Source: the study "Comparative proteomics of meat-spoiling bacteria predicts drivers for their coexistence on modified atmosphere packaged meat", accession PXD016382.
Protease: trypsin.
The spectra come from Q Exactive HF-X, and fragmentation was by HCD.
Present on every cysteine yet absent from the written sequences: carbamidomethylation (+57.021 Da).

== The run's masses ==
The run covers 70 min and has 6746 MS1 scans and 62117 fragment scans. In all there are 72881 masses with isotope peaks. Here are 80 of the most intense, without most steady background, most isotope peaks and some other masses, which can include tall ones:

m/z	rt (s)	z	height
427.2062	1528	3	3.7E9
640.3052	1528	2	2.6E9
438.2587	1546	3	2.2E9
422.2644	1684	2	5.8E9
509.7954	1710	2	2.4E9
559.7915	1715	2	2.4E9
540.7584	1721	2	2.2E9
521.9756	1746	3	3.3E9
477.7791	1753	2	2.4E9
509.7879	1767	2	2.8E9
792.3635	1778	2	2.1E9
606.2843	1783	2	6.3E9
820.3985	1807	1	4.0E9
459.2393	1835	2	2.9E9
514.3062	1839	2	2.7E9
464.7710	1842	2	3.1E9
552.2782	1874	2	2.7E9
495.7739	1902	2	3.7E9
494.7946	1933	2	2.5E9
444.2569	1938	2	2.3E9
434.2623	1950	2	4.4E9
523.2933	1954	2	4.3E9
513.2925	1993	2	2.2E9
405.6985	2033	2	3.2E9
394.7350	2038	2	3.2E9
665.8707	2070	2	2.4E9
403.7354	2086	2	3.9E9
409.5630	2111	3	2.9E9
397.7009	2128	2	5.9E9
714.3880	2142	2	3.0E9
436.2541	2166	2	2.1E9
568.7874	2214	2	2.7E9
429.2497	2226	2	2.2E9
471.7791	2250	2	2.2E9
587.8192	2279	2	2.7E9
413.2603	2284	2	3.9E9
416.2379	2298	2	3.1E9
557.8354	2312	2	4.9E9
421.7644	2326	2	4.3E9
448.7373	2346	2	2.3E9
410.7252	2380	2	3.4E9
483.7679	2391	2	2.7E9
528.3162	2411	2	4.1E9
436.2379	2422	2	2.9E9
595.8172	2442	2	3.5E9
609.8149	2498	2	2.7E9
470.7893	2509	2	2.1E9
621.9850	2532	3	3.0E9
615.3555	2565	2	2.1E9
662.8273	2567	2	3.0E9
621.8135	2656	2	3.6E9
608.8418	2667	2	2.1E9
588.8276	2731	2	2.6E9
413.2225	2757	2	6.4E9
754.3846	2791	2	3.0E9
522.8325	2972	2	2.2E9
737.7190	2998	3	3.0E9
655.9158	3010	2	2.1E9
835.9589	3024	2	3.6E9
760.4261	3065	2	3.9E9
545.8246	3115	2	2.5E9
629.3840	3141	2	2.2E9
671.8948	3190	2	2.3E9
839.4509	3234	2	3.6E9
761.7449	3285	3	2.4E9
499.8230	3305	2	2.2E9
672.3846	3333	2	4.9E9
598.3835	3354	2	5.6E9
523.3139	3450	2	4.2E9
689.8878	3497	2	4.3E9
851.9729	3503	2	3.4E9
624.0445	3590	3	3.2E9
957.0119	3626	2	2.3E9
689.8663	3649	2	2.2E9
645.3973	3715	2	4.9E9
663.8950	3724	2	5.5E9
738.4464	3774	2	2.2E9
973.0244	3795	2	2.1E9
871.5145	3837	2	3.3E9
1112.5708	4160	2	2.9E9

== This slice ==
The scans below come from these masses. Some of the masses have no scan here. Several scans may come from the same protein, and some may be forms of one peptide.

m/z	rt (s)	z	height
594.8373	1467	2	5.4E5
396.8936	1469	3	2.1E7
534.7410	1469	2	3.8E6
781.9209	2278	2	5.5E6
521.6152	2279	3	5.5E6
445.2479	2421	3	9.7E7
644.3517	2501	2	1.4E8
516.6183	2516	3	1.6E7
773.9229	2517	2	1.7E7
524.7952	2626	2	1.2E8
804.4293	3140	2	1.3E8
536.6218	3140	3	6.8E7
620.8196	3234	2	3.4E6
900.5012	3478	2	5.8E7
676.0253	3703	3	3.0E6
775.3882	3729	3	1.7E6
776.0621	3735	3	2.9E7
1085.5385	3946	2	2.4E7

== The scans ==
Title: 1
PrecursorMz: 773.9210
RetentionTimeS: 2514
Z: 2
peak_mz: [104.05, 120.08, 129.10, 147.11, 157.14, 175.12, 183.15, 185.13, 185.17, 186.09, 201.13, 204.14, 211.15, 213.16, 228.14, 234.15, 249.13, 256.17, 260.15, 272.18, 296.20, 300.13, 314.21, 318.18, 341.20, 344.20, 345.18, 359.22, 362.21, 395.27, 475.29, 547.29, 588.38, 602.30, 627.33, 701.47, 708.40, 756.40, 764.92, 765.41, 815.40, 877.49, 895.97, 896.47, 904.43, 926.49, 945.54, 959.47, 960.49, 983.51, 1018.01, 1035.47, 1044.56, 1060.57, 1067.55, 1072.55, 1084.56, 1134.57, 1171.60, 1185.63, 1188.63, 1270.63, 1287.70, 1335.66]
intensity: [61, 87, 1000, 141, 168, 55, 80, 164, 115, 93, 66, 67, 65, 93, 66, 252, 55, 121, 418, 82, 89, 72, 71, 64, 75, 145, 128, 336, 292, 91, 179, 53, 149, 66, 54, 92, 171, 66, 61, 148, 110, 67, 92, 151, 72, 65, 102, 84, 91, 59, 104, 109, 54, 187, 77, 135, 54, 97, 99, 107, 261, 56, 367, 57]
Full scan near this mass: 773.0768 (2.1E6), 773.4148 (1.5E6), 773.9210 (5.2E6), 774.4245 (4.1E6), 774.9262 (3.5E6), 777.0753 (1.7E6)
Rank 1: MKVQDEDILIQSK [confident]
From: Protein translocase subunit SecA (secA, A0A2R7ZY25)
Peaks accounted for: 147.11 is y1 +K; 234.15 is y2 +S; 362.21 is y3 +Q; 475.29 is y4 +I; 588.38 is y5 +L; 701.47 is y6 +I; 945.54 is y8 +ED; 1060.57 is y9 +D; 1188.63 is y10 +Q; 1287.70 is y11 +V; 708.40 is y12^2 +K; 260.15 is b2 +MK; 359.22 is b3 +V; 602.30 is b5 +QD; 959.47 is b8 +EDI; 1072.55 is b9 +L; 1185.63 is b10 +I; 129.10 is y1-H2O; 344.20 is y3-H2O; 345.18 is y3-NH3; 1171.60 is y10-NH3; 341.20 is b3-H2O; 1044.56 is a9; 764.92 is precursor-H2O^2; 765.41 is precursor-NH3^2; 228.14 is internal-VQ; 104.05 is immonium M
Further peaks fit a co-eluting peptide: VITVVMNAGDGQTNK (2+), giving 213.16 is b2; 314.21 is b3; 547.29 is y5; 904.43 is y9; 1035.47 is y10

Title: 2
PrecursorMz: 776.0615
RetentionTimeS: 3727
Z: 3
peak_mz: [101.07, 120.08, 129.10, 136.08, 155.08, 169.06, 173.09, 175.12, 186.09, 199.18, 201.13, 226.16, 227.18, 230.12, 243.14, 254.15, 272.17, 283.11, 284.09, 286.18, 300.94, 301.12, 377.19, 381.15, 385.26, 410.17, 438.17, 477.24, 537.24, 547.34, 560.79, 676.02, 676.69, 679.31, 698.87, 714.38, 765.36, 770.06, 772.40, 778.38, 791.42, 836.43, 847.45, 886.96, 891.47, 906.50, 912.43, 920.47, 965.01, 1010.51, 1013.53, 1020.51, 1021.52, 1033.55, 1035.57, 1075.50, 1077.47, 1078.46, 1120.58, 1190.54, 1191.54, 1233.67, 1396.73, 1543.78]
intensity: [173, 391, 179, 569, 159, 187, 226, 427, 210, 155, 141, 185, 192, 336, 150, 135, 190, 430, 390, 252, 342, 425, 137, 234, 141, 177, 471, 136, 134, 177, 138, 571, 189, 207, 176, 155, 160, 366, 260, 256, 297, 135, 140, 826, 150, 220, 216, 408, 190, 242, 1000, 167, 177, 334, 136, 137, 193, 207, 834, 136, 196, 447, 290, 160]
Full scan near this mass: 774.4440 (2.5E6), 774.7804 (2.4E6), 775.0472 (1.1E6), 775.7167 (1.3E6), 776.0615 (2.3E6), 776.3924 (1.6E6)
Rank 1: QGDPGVTQFYLSLEDELMKR [confident]
From: Protein translocase subunit SecA (secA, A0A2R7ZY25)
Peaks accounted for: 175.12 is y1 +R; 547.34 is y4 +LMK; 791.42 is y6 +DE; 920.47 is y7 +E; 1033.55 is y8 +L; 1120.58 is y9 +S; 560.79 is y9^2; 1233.67 is y10 +L; 1396.73 is y11 +Y; 698.87 is y11^2; 1543.78 is y12 +F; 772.40 is y12^2; 836.43 is y13^2 +Q; 886.96 is y14^2 +T; 965.01 is y16^2 +GV; 1013.53 is y17^2 +P; 676.02 is y17^3; 186.09 is b2 +QG; 301.12 is b3 +D; 169.06 is b2-NH3; 283.11 is b3-H2O; 284.09 is b3-NH3; 381.15 is b4-NH3; 438.17 is b5-NH3; 537.24 is b6-NH3; 765.36 is b8-H2O; 912.43 is b9-H2O; 1075.50 is b10-H2O; 101.07 is a1; 770.06 is precursor-H2O^3; 155.08 is internal-PG; 201.13 is internal-VT; 230.12 is internal-TQ; 243.14 is internal-LE; 254.15 is internal-PGV; 377.19 is internal-TQF; 120.08 is immonium F; 136.08 is immonium Y

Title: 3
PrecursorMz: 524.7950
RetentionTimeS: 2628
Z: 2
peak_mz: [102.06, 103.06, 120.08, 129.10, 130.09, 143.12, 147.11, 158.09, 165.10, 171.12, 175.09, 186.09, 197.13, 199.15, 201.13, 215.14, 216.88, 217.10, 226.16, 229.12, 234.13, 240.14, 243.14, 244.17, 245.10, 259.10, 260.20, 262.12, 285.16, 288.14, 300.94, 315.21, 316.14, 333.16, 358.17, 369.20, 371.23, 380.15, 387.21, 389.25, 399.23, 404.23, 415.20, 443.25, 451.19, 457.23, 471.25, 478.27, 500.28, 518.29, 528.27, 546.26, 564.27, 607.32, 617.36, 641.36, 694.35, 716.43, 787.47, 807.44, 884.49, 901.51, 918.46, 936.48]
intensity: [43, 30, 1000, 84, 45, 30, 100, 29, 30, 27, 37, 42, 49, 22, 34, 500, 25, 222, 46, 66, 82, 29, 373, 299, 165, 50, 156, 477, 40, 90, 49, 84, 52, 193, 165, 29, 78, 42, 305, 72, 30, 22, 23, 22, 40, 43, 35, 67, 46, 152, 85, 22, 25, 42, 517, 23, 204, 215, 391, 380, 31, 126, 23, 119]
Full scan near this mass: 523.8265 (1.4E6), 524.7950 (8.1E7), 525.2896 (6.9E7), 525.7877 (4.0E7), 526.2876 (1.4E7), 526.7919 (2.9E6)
Rank 1: FNAVVEEIK [confident]
From: Protein translocase subunit SecA (secA, A0A2R7ZY25)
Peaks accounted for: 147.11 is y1 +K; 260.20 is y2 +I; 389.25 is y3 +E; 518.29 is y4 +E; 617.36 is y5 +V; 716.43 is y6 +V; 787.47 is y7 +A; 901.51 is y8 +N; 262.12 is b2 +FN; 333.16 is b3 +A; 129.10 is y1-H2O; 130.09 is y1-NH3; 371.23 is y3-H2O; 500.28 is y4-H2O; 884.49 is y8-NH3; 245.10 is b2-NH3; 316.14 is b3-NH3; 415.20 is b4-NH3; 234.13 is a2; 143.12 is internal-AV-CO; 158.09 is internal-NA-CO; 171.12 is internal-AV; 186.09 is internal-NA; 199.15 is internal-VV; 201.13 is internal-VE-CO; 215.14 is internal-EI-CO; 229.12 is internal-VE; 243.14 is internal-EI; 259.10 is internal-EE; 285.16 is internal-NAV; 358.17 is internal-VEE; 399.23 is internal-AVVE; 457.23 is internal-VVEE; 471.25 is internal-VEEI; 102.06 is immonium E; 120.08 is immonium F

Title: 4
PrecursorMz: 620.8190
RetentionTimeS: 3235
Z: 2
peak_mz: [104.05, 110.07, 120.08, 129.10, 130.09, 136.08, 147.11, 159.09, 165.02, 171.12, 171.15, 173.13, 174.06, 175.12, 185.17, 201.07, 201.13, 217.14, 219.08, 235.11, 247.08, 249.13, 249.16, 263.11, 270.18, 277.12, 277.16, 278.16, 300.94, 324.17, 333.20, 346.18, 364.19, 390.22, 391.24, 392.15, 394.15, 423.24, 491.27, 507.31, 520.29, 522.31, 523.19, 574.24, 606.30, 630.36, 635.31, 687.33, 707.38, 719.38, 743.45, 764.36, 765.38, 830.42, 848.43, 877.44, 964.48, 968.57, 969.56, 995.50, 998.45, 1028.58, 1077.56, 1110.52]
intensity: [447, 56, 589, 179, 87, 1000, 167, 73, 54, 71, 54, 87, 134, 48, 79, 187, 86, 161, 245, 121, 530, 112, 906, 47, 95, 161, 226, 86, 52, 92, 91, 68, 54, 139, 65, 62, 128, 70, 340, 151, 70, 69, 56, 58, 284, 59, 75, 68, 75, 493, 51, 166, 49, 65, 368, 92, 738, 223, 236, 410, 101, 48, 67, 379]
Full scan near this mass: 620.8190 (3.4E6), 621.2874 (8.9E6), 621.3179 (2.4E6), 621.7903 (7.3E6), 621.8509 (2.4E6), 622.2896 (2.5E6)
Rank 1: YLSLEDELMK [confident]
From: Protein translocase subunit SecA (secA, A0A2R7ZY25)
Peaks accounted for: 147.11 is y1 +K; 278.16 is y2 +M; 391.24 is y3 +L; 520.29 is y4 +E; 635.31 is y5 +D; 764.36 is y6 +E; 877.44 is y7 +L; 964.48 is y8 +S; 1077.56 is y9 +L; 277.16 is b2 +YL; 364.19 is b3 +S; 129.10 is y1-H2O; 130.09 is y1-NH3; 346.18 is b3-H2O; 249.16 is a2; 104.05 is immonium M; 136.08 is immonium Y

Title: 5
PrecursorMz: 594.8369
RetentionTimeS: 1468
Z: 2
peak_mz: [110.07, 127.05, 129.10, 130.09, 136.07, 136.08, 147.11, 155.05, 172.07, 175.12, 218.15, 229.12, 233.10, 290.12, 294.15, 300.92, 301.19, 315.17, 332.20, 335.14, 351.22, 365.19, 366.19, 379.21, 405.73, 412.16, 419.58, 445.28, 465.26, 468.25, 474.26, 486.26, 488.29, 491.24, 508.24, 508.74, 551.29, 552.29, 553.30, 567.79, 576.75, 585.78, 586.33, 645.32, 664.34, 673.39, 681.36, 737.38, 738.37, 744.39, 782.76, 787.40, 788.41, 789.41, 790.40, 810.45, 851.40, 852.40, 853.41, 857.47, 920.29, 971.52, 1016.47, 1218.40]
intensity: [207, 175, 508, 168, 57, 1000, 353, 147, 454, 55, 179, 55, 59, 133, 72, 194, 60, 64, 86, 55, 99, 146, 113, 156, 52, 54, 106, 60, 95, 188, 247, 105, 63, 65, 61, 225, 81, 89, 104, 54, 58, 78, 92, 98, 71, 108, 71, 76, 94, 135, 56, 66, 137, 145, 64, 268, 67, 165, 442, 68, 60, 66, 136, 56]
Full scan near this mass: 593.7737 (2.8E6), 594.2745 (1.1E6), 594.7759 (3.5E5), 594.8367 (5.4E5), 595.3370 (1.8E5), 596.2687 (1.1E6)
Rank 1: AGIHHEVLNAK [confident]
From: Protein translocase subunit SecA (secA, A0A2R7ZY25)
Peaks accounted for: 147.11 is y1 +K; 218.15 is y2 +A; 332.20 is y3 +N; 445.28 is y4 +L; 673.39 is y6 +EV; 810.45 is y7 +H; 405.73 is y7^2; 474.26 is y8^2 +H; 379.21 is b4; 645.32 is b6 +HE; 744.39 is b7 +V; 857.47 is b8 +L; 971.52 is b9 +N; 486.26 is b9^2; 129.10 is y1-H2O; 130.09 is y1-NH3; 315.17 is y3-NH3; 465.26 is y8-H2O^2; 351.22 is a4; 586.33 is precursor-NH3^2; 110.07 is immonium H

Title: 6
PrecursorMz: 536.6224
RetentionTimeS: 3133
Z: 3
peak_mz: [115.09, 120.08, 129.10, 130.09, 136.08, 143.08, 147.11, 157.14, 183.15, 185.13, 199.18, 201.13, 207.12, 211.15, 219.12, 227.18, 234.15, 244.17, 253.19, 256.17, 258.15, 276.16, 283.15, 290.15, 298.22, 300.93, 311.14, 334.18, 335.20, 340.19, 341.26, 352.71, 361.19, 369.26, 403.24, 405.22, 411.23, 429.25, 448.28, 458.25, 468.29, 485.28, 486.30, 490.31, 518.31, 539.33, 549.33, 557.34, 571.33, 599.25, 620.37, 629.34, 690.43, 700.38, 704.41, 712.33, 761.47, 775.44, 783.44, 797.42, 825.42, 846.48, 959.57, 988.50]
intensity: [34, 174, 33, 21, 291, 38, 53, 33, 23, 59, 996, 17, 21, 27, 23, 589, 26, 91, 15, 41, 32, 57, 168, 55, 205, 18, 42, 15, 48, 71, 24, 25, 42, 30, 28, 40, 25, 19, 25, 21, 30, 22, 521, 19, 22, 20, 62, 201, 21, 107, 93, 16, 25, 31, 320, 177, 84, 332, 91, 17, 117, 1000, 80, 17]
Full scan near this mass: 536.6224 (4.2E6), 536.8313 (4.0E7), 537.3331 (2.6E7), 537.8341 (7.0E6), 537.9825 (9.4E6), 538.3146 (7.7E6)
Rank 1: DDRPDLLYATLTSK [confident]
From: Protein translocase subunit SecA (secA, A0A2R7ZY25)
Peaks accounted for: 147.11 is y1 +K; 234.15 is y2 +S; 335.20 is y3 +T; 448.28 is y4 +L; 549.33 is y5 +T; 620.37 is y6 +A; 783.44 is y7 +Y; 599.25 is b5; 712.33 is b6 +L; 825.42 is b7 +L; 129.10 is y1-H2O; 130.09 is y1-NH3; 797.42 is a7; 136.08 is immonium Y
Further peaks fit a co-eluting peptide: LLAAFAPIEK (2+), giving 227.18 is b2; 276.16 is y2; 298.22 is b3; 369.26 is b4; 486.30 is y4; 557.34 is y5; 704.41 is y6; 775.44 is y7; 846.48 is y8; 959.57 is y9

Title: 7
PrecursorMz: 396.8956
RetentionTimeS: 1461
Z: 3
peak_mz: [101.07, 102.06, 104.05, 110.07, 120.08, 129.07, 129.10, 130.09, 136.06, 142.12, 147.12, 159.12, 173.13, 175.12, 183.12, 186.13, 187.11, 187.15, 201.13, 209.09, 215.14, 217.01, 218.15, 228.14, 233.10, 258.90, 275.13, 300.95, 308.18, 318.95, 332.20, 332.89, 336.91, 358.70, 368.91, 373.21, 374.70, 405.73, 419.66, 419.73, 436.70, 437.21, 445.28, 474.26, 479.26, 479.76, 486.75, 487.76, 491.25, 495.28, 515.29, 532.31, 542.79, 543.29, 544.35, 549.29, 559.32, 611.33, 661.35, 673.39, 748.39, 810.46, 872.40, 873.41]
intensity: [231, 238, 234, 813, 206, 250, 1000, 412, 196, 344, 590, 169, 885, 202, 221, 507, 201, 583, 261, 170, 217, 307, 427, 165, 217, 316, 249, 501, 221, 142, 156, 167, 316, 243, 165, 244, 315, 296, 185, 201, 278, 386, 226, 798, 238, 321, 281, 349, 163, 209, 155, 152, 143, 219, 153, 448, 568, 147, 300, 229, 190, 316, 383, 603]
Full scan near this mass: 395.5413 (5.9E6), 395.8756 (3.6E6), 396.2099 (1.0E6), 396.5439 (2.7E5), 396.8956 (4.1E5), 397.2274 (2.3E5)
Same neutral mass as scan 5, at another charge and at about the same time. The peaks in common include scan 5's y1, y2, y3, y4, y7, y7^2 and y8^2.
Rank 1: AGIHHEVLNAK [fairly confident]
From: Protein translocase subunit SecA (secA, A0A2R7ZY25)
Peaks accounted for: 147.12 is y1 +K; 218.15 is y2 +A; 332.20 is y3 +N; 445.28 is y4 +L; 544.35 is y5 +V; 810.46 is y7 +HE; 405.73 is y7^2; 474.26 is y8^2 +H; 559.32 is y10^2 +GI; 373.21 is y10^3; 129.07 is b2 +AG; 129.10 is y1-H2O; 130.09 is y1-NH3; 201.13 is y2-NH3; 101.07 is a2; 308.18 is internal-GIH; 102.06 is immonium E; 110.07 is immonium H

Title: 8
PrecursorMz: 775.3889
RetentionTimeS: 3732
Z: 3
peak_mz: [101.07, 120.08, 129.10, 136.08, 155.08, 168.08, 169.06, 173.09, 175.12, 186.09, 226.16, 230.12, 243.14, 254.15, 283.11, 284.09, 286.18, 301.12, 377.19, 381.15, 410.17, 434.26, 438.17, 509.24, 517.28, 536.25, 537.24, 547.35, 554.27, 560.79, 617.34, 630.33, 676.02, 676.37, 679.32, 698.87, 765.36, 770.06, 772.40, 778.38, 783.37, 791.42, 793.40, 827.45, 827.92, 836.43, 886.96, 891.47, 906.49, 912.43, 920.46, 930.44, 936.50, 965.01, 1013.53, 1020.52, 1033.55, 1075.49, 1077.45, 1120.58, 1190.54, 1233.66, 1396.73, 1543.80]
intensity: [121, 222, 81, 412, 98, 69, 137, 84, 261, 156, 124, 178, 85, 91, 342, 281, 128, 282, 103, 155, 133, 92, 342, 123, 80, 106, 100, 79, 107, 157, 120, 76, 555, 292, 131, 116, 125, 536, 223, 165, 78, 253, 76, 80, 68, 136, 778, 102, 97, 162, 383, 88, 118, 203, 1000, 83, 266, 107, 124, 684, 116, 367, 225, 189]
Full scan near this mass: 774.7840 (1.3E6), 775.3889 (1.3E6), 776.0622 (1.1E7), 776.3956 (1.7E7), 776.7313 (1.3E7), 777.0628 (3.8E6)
Rank 1: unknown

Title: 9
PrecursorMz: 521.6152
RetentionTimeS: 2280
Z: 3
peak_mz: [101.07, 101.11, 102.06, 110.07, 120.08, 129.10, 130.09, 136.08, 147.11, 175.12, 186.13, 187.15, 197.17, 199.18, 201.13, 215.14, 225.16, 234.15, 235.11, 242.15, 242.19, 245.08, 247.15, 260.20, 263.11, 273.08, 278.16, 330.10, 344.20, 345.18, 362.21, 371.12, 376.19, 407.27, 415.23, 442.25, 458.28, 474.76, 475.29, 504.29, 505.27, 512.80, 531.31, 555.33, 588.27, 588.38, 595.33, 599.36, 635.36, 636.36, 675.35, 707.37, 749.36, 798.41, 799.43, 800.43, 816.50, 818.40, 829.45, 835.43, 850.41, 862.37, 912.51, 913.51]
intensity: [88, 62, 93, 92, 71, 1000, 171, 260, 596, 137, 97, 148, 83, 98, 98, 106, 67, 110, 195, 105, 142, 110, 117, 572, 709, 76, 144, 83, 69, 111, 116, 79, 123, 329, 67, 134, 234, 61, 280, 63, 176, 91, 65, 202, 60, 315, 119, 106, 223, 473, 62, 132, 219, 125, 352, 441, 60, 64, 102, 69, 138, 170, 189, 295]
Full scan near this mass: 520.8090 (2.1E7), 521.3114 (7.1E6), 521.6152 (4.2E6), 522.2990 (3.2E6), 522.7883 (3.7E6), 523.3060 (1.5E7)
Compared with scan 1, this peptide measures about 16.00 Da heavier. Shared peaks include that scan's y1, y2, y3, y4 and y5.
Rank 1: M[Oxidation]KVQDEDILIQSK [confident]
From: Protein translocase subunit SecA (secA, A0A2R7ZY25)
Peaks accounted for: 147.11 is y1 +K; 234.15 is y2 +S; 362.21 is y3 +Q; 475.29 is y4 +I; 588.38 is y5 +L; 816.50 is y7 +DI; 862.37 is b7; 129.10 is y1-H2O; 130.09 is y1-NH3; 344.20 is y3-H2O; 345.18 is y3-NH3; 101.07 is immonium Q; 101.11 is immonium K; 102.06 is immonium E

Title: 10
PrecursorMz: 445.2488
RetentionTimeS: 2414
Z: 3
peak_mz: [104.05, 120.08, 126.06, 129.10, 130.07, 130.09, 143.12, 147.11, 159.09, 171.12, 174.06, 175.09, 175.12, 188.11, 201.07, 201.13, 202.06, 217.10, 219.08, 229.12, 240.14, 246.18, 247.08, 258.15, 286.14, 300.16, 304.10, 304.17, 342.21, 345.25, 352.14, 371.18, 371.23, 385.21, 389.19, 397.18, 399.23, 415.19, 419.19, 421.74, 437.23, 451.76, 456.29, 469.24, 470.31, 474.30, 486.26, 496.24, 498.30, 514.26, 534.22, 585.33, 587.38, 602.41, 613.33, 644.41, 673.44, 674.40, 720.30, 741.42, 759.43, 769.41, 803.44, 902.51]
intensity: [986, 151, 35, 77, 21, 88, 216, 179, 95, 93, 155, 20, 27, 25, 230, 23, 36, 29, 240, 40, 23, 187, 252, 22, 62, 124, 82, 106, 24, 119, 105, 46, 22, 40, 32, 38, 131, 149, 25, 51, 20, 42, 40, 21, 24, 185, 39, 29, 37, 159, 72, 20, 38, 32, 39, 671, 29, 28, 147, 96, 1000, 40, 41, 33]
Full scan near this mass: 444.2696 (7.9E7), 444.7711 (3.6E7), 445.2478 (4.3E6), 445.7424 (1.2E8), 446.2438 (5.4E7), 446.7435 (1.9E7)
Rank 1: FNAVVEEIKER [fairly confident]
From: Protein translocase subunit SecA (secA, A0A2R7ZY25)
Peaks accounted for: 175.12 is y1 +R; 304.17 is y2 +E; 803.44 is y6; 902.51 is y7 +V; 451.76 is y7^2; 120.08 is immonium F
Further peaks fit a co-eluting peptide: MDGIEVVK (2+), giving 147.11 is y1; 246.18 is y2; 247.08 is b2; 304.10 is b3; 345.25 is y3; 474.30 is y4; 587.38 is y5; 644.41 is y6; 759.43 is y7

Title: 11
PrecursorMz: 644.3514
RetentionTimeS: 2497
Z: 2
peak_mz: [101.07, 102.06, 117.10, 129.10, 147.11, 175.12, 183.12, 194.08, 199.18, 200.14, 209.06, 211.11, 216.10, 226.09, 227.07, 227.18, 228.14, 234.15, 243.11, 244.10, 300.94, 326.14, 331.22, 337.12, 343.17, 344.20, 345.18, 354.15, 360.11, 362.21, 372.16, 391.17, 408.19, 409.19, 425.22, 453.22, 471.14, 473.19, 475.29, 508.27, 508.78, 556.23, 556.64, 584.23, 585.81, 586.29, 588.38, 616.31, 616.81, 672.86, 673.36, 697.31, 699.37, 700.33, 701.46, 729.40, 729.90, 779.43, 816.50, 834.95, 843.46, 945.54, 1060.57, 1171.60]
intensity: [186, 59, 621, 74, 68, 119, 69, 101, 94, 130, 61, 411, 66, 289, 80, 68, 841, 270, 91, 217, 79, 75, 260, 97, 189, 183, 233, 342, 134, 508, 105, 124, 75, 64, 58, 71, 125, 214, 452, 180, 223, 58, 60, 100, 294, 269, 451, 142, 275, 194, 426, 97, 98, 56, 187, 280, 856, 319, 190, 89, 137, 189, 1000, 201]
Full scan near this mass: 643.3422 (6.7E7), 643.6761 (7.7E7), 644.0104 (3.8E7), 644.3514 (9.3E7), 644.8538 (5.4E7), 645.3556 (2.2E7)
Against scan 1, this peptide measures about 259.14 Da lighter. Shared peaks include scan 1's y1, y2, y3, y4, y5, y6, y8 and y9. Moved by the same mass: scan 1's b5 to 343.17 (b3 here).
Rank 1: VQDEDILIQSK [confident]
From: Protein translocase subunit SecA (secA, A0A2R7ZY25)
Peaks accounted for: 147.11 is y1 +K; 234.15 is y2 +S; 362.21 is y3 +Q; 475.29 is y4 +I; 588.38 is y5 +L; 701.46 is y6 +I; 816.50 is y7 +D; 945.54 is y8 +E; 1060.57 is y9 +D; 228.14 is b2 +VQ; 343.17 is b3 +D; 129.10 is y1-H2O; 344.20 is y3-H2O; 345.18 is y3-NH3; 1171.60 is y10-NH3; 585.81 is y10-H2O^2; 211.11 is b2-NH3; 200.14 is a2; 199.18 is internal-IL-CO; 216.10 is internal-QS; 227.18 is internal-IL; 244.10 is internal-QD; 360.11 is internal-DED; 473.19 is internal-DEDI; 101.07 is immonium Q; 102.06 is immonium E

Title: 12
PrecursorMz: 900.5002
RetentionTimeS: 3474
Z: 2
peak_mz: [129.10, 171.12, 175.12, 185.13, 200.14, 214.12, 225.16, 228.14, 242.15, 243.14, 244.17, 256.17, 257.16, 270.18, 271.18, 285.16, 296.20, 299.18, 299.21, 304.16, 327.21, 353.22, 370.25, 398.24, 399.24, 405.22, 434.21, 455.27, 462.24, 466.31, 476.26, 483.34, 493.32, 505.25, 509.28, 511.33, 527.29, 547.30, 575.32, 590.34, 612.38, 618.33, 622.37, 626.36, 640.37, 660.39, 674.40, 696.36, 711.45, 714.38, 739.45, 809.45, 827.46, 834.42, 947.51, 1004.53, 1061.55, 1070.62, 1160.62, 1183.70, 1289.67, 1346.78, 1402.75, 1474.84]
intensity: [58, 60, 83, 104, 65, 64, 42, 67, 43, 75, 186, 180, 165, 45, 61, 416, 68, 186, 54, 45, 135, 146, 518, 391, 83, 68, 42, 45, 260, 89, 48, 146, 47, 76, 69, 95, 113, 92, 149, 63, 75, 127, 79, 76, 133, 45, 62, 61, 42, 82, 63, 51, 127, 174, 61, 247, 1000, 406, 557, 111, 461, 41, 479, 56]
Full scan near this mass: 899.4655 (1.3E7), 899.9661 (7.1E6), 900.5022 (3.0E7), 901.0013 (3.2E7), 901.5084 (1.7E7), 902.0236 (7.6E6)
Rank 1: LGAGVLEVGGLCVIGTER [confident]
From: Protein translocase subunit SecA (secA, A0A2R7ZY25)
Peaks accounted for: 175.12 is y1 +R; 304.16 is y2 +E; 405.22 is y3 +T; 462.24 is y4 +G; 575.32 is y5 +I; 674.40 is y6 +V; 834.42 is y7 +C; 947.51 is y8 +L; 1004.53 is y9 +G; 1061.55 is y10 +G; 1160.62 is y11 +V; 1289.67 is y12 +E; 1402.75 is y13 +L; 171.12 is b2 +LG; 242.15 is b3 +A; 299.18 is b4 +G; 398.24 is b5 +V; 511.33 is b6 +L; 640.37 is b7 +E; 739.45 is b8 +V; 493.32 is b6-H2O; 622.37 is b7-H2O; 271.18 is a4; 370.25 is a5; 483.34 is a6; 612.38 is a7; 711.45 is a8; 214.12 is internal-VGG; 228.14 is internal-AGV; 243.14 is internal-LE; 270.18 is internal-GVL; 285.16 is internal-GAGV; 327.21 is internal-VGGL

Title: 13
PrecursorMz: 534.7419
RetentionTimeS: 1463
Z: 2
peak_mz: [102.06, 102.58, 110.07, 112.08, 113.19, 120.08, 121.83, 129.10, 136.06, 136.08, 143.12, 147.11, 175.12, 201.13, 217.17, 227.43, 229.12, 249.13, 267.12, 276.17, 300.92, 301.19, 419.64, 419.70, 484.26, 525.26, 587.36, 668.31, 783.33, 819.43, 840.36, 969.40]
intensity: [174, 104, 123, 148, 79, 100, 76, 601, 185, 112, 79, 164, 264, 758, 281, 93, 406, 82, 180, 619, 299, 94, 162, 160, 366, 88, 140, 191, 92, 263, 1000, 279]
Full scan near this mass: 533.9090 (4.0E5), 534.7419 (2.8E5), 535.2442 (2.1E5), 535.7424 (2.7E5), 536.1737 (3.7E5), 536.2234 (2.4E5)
Rank 1: VEGN[Deamidated]NYDTR [confident]
From: Protein translocase subunit SecA (secA, A0A2R7ZY25)
Peaks accounted for: 175.12 is y1 +R; 276.17 is y2 +T; 668.31 is y5 +NYD; 783.33 is y6 +N[Deamidated]; 840.36 is y7 +G; 969.40 is y8 +E; 229.12 is b2 +VE; 201.13 is a2; 102.06 is immonium E; 136.08 is immonium Y

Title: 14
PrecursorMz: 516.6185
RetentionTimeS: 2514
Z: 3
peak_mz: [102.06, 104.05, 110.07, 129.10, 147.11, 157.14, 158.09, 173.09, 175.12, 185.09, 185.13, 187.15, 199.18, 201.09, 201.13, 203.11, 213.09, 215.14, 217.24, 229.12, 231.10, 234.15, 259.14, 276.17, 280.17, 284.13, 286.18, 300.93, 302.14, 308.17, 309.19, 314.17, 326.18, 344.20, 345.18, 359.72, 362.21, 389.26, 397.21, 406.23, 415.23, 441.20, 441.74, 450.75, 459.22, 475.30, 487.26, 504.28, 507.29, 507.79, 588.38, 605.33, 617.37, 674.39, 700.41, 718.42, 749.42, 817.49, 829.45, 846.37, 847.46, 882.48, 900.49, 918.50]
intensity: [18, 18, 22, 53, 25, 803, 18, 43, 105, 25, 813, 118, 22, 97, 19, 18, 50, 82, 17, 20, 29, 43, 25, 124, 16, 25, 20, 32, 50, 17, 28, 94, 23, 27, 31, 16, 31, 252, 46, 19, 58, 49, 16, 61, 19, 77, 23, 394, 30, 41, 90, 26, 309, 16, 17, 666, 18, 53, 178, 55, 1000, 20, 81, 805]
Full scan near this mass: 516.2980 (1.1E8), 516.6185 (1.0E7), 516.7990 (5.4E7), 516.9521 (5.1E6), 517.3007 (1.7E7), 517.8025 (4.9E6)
Rank 1: MKVQDEDILIQSK isolated at M+1 [fairly confident]
From: Protein translocase subunit SecA (secA, A0A2R7ZY25)
Peaks accounted for: 147.11 is y1 +K; 234.15 is y2 +S; 362.21 is y3 +Q; 475.30 is y4 +I; 588.38 is y5 +L; 846.37 is b7; 129.10 is y1-H2O; 344.20 is y3-H2O; 345.18 is y3-NH3; 173.09 is y3-NH3^2; 286.18 is y5-NH3^2; 102.06 is immonium E; 104.05 is immonium M

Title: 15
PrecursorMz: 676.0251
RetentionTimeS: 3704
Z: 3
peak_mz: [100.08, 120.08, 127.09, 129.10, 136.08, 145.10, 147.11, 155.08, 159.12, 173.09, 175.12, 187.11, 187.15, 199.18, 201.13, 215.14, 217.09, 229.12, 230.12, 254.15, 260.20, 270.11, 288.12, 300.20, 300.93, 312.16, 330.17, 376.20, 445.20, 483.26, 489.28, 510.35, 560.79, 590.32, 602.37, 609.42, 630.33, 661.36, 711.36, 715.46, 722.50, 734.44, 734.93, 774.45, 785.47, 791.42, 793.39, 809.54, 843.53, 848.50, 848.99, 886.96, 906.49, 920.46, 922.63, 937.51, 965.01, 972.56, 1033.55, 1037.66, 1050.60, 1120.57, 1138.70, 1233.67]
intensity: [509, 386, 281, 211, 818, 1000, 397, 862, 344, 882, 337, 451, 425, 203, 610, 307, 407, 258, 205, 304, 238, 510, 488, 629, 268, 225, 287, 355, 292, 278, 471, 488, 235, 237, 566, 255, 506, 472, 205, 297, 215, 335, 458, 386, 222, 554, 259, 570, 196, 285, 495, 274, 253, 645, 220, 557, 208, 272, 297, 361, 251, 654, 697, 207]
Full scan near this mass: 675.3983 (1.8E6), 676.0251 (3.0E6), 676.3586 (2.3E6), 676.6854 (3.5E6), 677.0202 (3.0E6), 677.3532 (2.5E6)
Compared with scan 2, this peptide measures about 300.11 Da lighter. Recurring here: that scan's y6, y7, y8, y9, y9^2, y10, y14^2 and y16^2.
Rank 1: PGVTQFYLSLEDELMKR [confident]
From: Protein translocase subunit SecA (secA, A0A2R7ZY25)
Peaks accounted for: 175.12 is y1 +R; 791.42 is y6; 920.46 is y7 +E; 1033.55 is y8 +L; 1120.57 is y9 +S; 560.79 is y9^2; 1233.67 is y10 +L; 886.96 is y14^2; 965.01 is y16^2 +GV; 155.08 is b2 +PG; 254.15 is b3 +V; 483.26 is b5 +TQ; 630.33 is b6 +F; 793.39 is b7 +Y; 906.49 is b8 +L; 127.09 is a2; 312.16 is internal-SLE-H2O; 330.17 is internal-SLE; 445.20 is internal-SLED; 120.08 is immonium F; 136.08 is immonium Y

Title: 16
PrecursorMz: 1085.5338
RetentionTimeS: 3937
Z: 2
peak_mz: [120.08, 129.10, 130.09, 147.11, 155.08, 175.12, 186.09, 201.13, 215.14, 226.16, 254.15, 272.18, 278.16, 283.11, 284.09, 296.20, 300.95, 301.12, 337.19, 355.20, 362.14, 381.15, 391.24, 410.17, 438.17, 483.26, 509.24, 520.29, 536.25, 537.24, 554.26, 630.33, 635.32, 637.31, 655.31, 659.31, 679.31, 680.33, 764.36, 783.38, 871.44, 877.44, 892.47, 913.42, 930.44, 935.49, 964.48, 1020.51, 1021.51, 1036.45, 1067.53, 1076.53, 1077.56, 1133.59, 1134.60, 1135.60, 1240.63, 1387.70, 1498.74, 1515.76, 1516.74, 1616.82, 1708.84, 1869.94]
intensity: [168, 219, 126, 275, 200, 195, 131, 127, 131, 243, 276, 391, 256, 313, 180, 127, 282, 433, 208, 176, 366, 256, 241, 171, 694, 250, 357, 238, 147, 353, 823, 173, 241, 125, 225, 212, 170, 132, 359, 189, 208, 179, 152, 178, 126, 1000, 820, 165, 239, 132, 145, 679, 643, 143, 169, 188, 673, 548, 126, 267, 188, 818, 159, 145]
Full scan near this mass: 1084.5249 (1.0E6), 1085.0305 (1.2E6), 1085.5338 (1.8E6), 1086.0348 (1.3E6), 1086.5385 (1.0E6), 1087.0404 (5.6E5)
Compared with scan 2, the neutral mass is about 156.11 Da lighter. Shared peaks include that scan's b2 and b3. Shifted by that mass: that scan's y4 to 391.24 (y3 here), y6 to 635.32 (y5 here), y7 to 764.36 (y6 here), y8 to 877.44 (y7 here), y9 to 964.48 (y8 here).
Rank 1: QGDPGVTQFYLSLEDELMK [confident]
From: Protein translocase subunit SecA (secA, A0A2R7ZY25)
Peaks accounted for: 147.11 is y1 +K; 278.16 is y2 +M; 391.24 is y3 +L; 520.29 is y4 +E; 635.32 is y5 +D; 764.36 is y6 +E; 877.44 is y7 +L; 964.48 is y8 +S; 1077.56 is y9 +L; 1240.63 is y10 +Y; 1387.70 is y11 +F; 1515.76 is y12 +Q; 1616.82 is y13 +T; 1869.94 is y16 +PGV; 935.49 is y16^2; 1021.51 is y18^2 +GD; 186.09 is b2 +QG; 301.12 is b3 +D; 554.26 is b6 +PGV; 655.31 is b7 +T; 783.38 is b8 +Q; 930.44 is b9 +F; 129.10 is y1-H2O; 130.09 is y1-NH3; 1498.74 is y12-NH3; 283.11 is b3-H2O; 284.09 is b3-NH3; 381.15 is b4-NH3; 438.17 is b5-NH3; 536.25 is b6-H2O; 537.24 is b6-NH3; 637.31 is b7-H2O; 913.42 is b9-NH3; 1076.53 is precursor-H2O^2; 155.08 is internal-PG; 201.13 is internal-VT; 254.15 is internal-PGV; 355.20 is internal-PGVT; 483.26 is internal-PGVTQ; 630.33 is internal-PGVTQF; 120.08 is immonium F

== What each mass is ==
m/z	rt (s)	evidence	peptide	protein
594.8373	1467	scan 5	AGIHHEVLNAK	secA
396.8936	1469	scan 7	AGIHHEVLNAK	secA
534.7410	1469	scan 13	VEGN[Deamidated]NYDTR	secA
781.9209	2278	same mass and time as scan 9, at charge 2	M[Oxidation]KVQDEDILIQSK	secA
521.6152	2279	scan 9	M[Oxidation]KVQDEDILIQSK	secA
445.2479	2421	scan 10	FNAVVEEIKER	secA
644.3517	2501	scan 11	VQDEDILIQSK	secA
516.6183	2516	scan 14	MKVQDEDILIQSK isolated at M+1	secA
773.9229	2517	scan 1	MKVQDEDILIQSK	secA
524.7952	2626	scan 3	FNAVVEEIK	secA
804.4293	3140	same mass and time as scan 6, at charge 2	DDRPDLLYATLTSK	secA
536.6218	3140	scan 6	DDRPDLLYATLTSK	secA
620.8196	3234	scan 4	YLSLEDELMK	secA
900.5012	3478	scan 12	LGAGVLEVGGLCVIGTER	secA
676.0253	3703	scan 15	PGVTQFYLSLEDELMKR	secA
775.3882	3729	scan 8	unassigned	-
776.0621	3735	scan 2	QGDPGVTQFYLSLEDELMKR	secA
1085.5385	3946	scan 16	QGDPGVTQFYLSLEDELMK	secA

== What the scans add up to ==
- Scans 1, 2, 3, 4, 5, 6, 7, 9, 10, 11, 12, 13, 14, 15 and 16: 12 peptides of Protein translocase subunit SecA (secA, A0A2R7ZY25). These scans cover residues 401-425, 452-462, 495-512, 529-548, 561-573 and 586-594 of its 842 residues.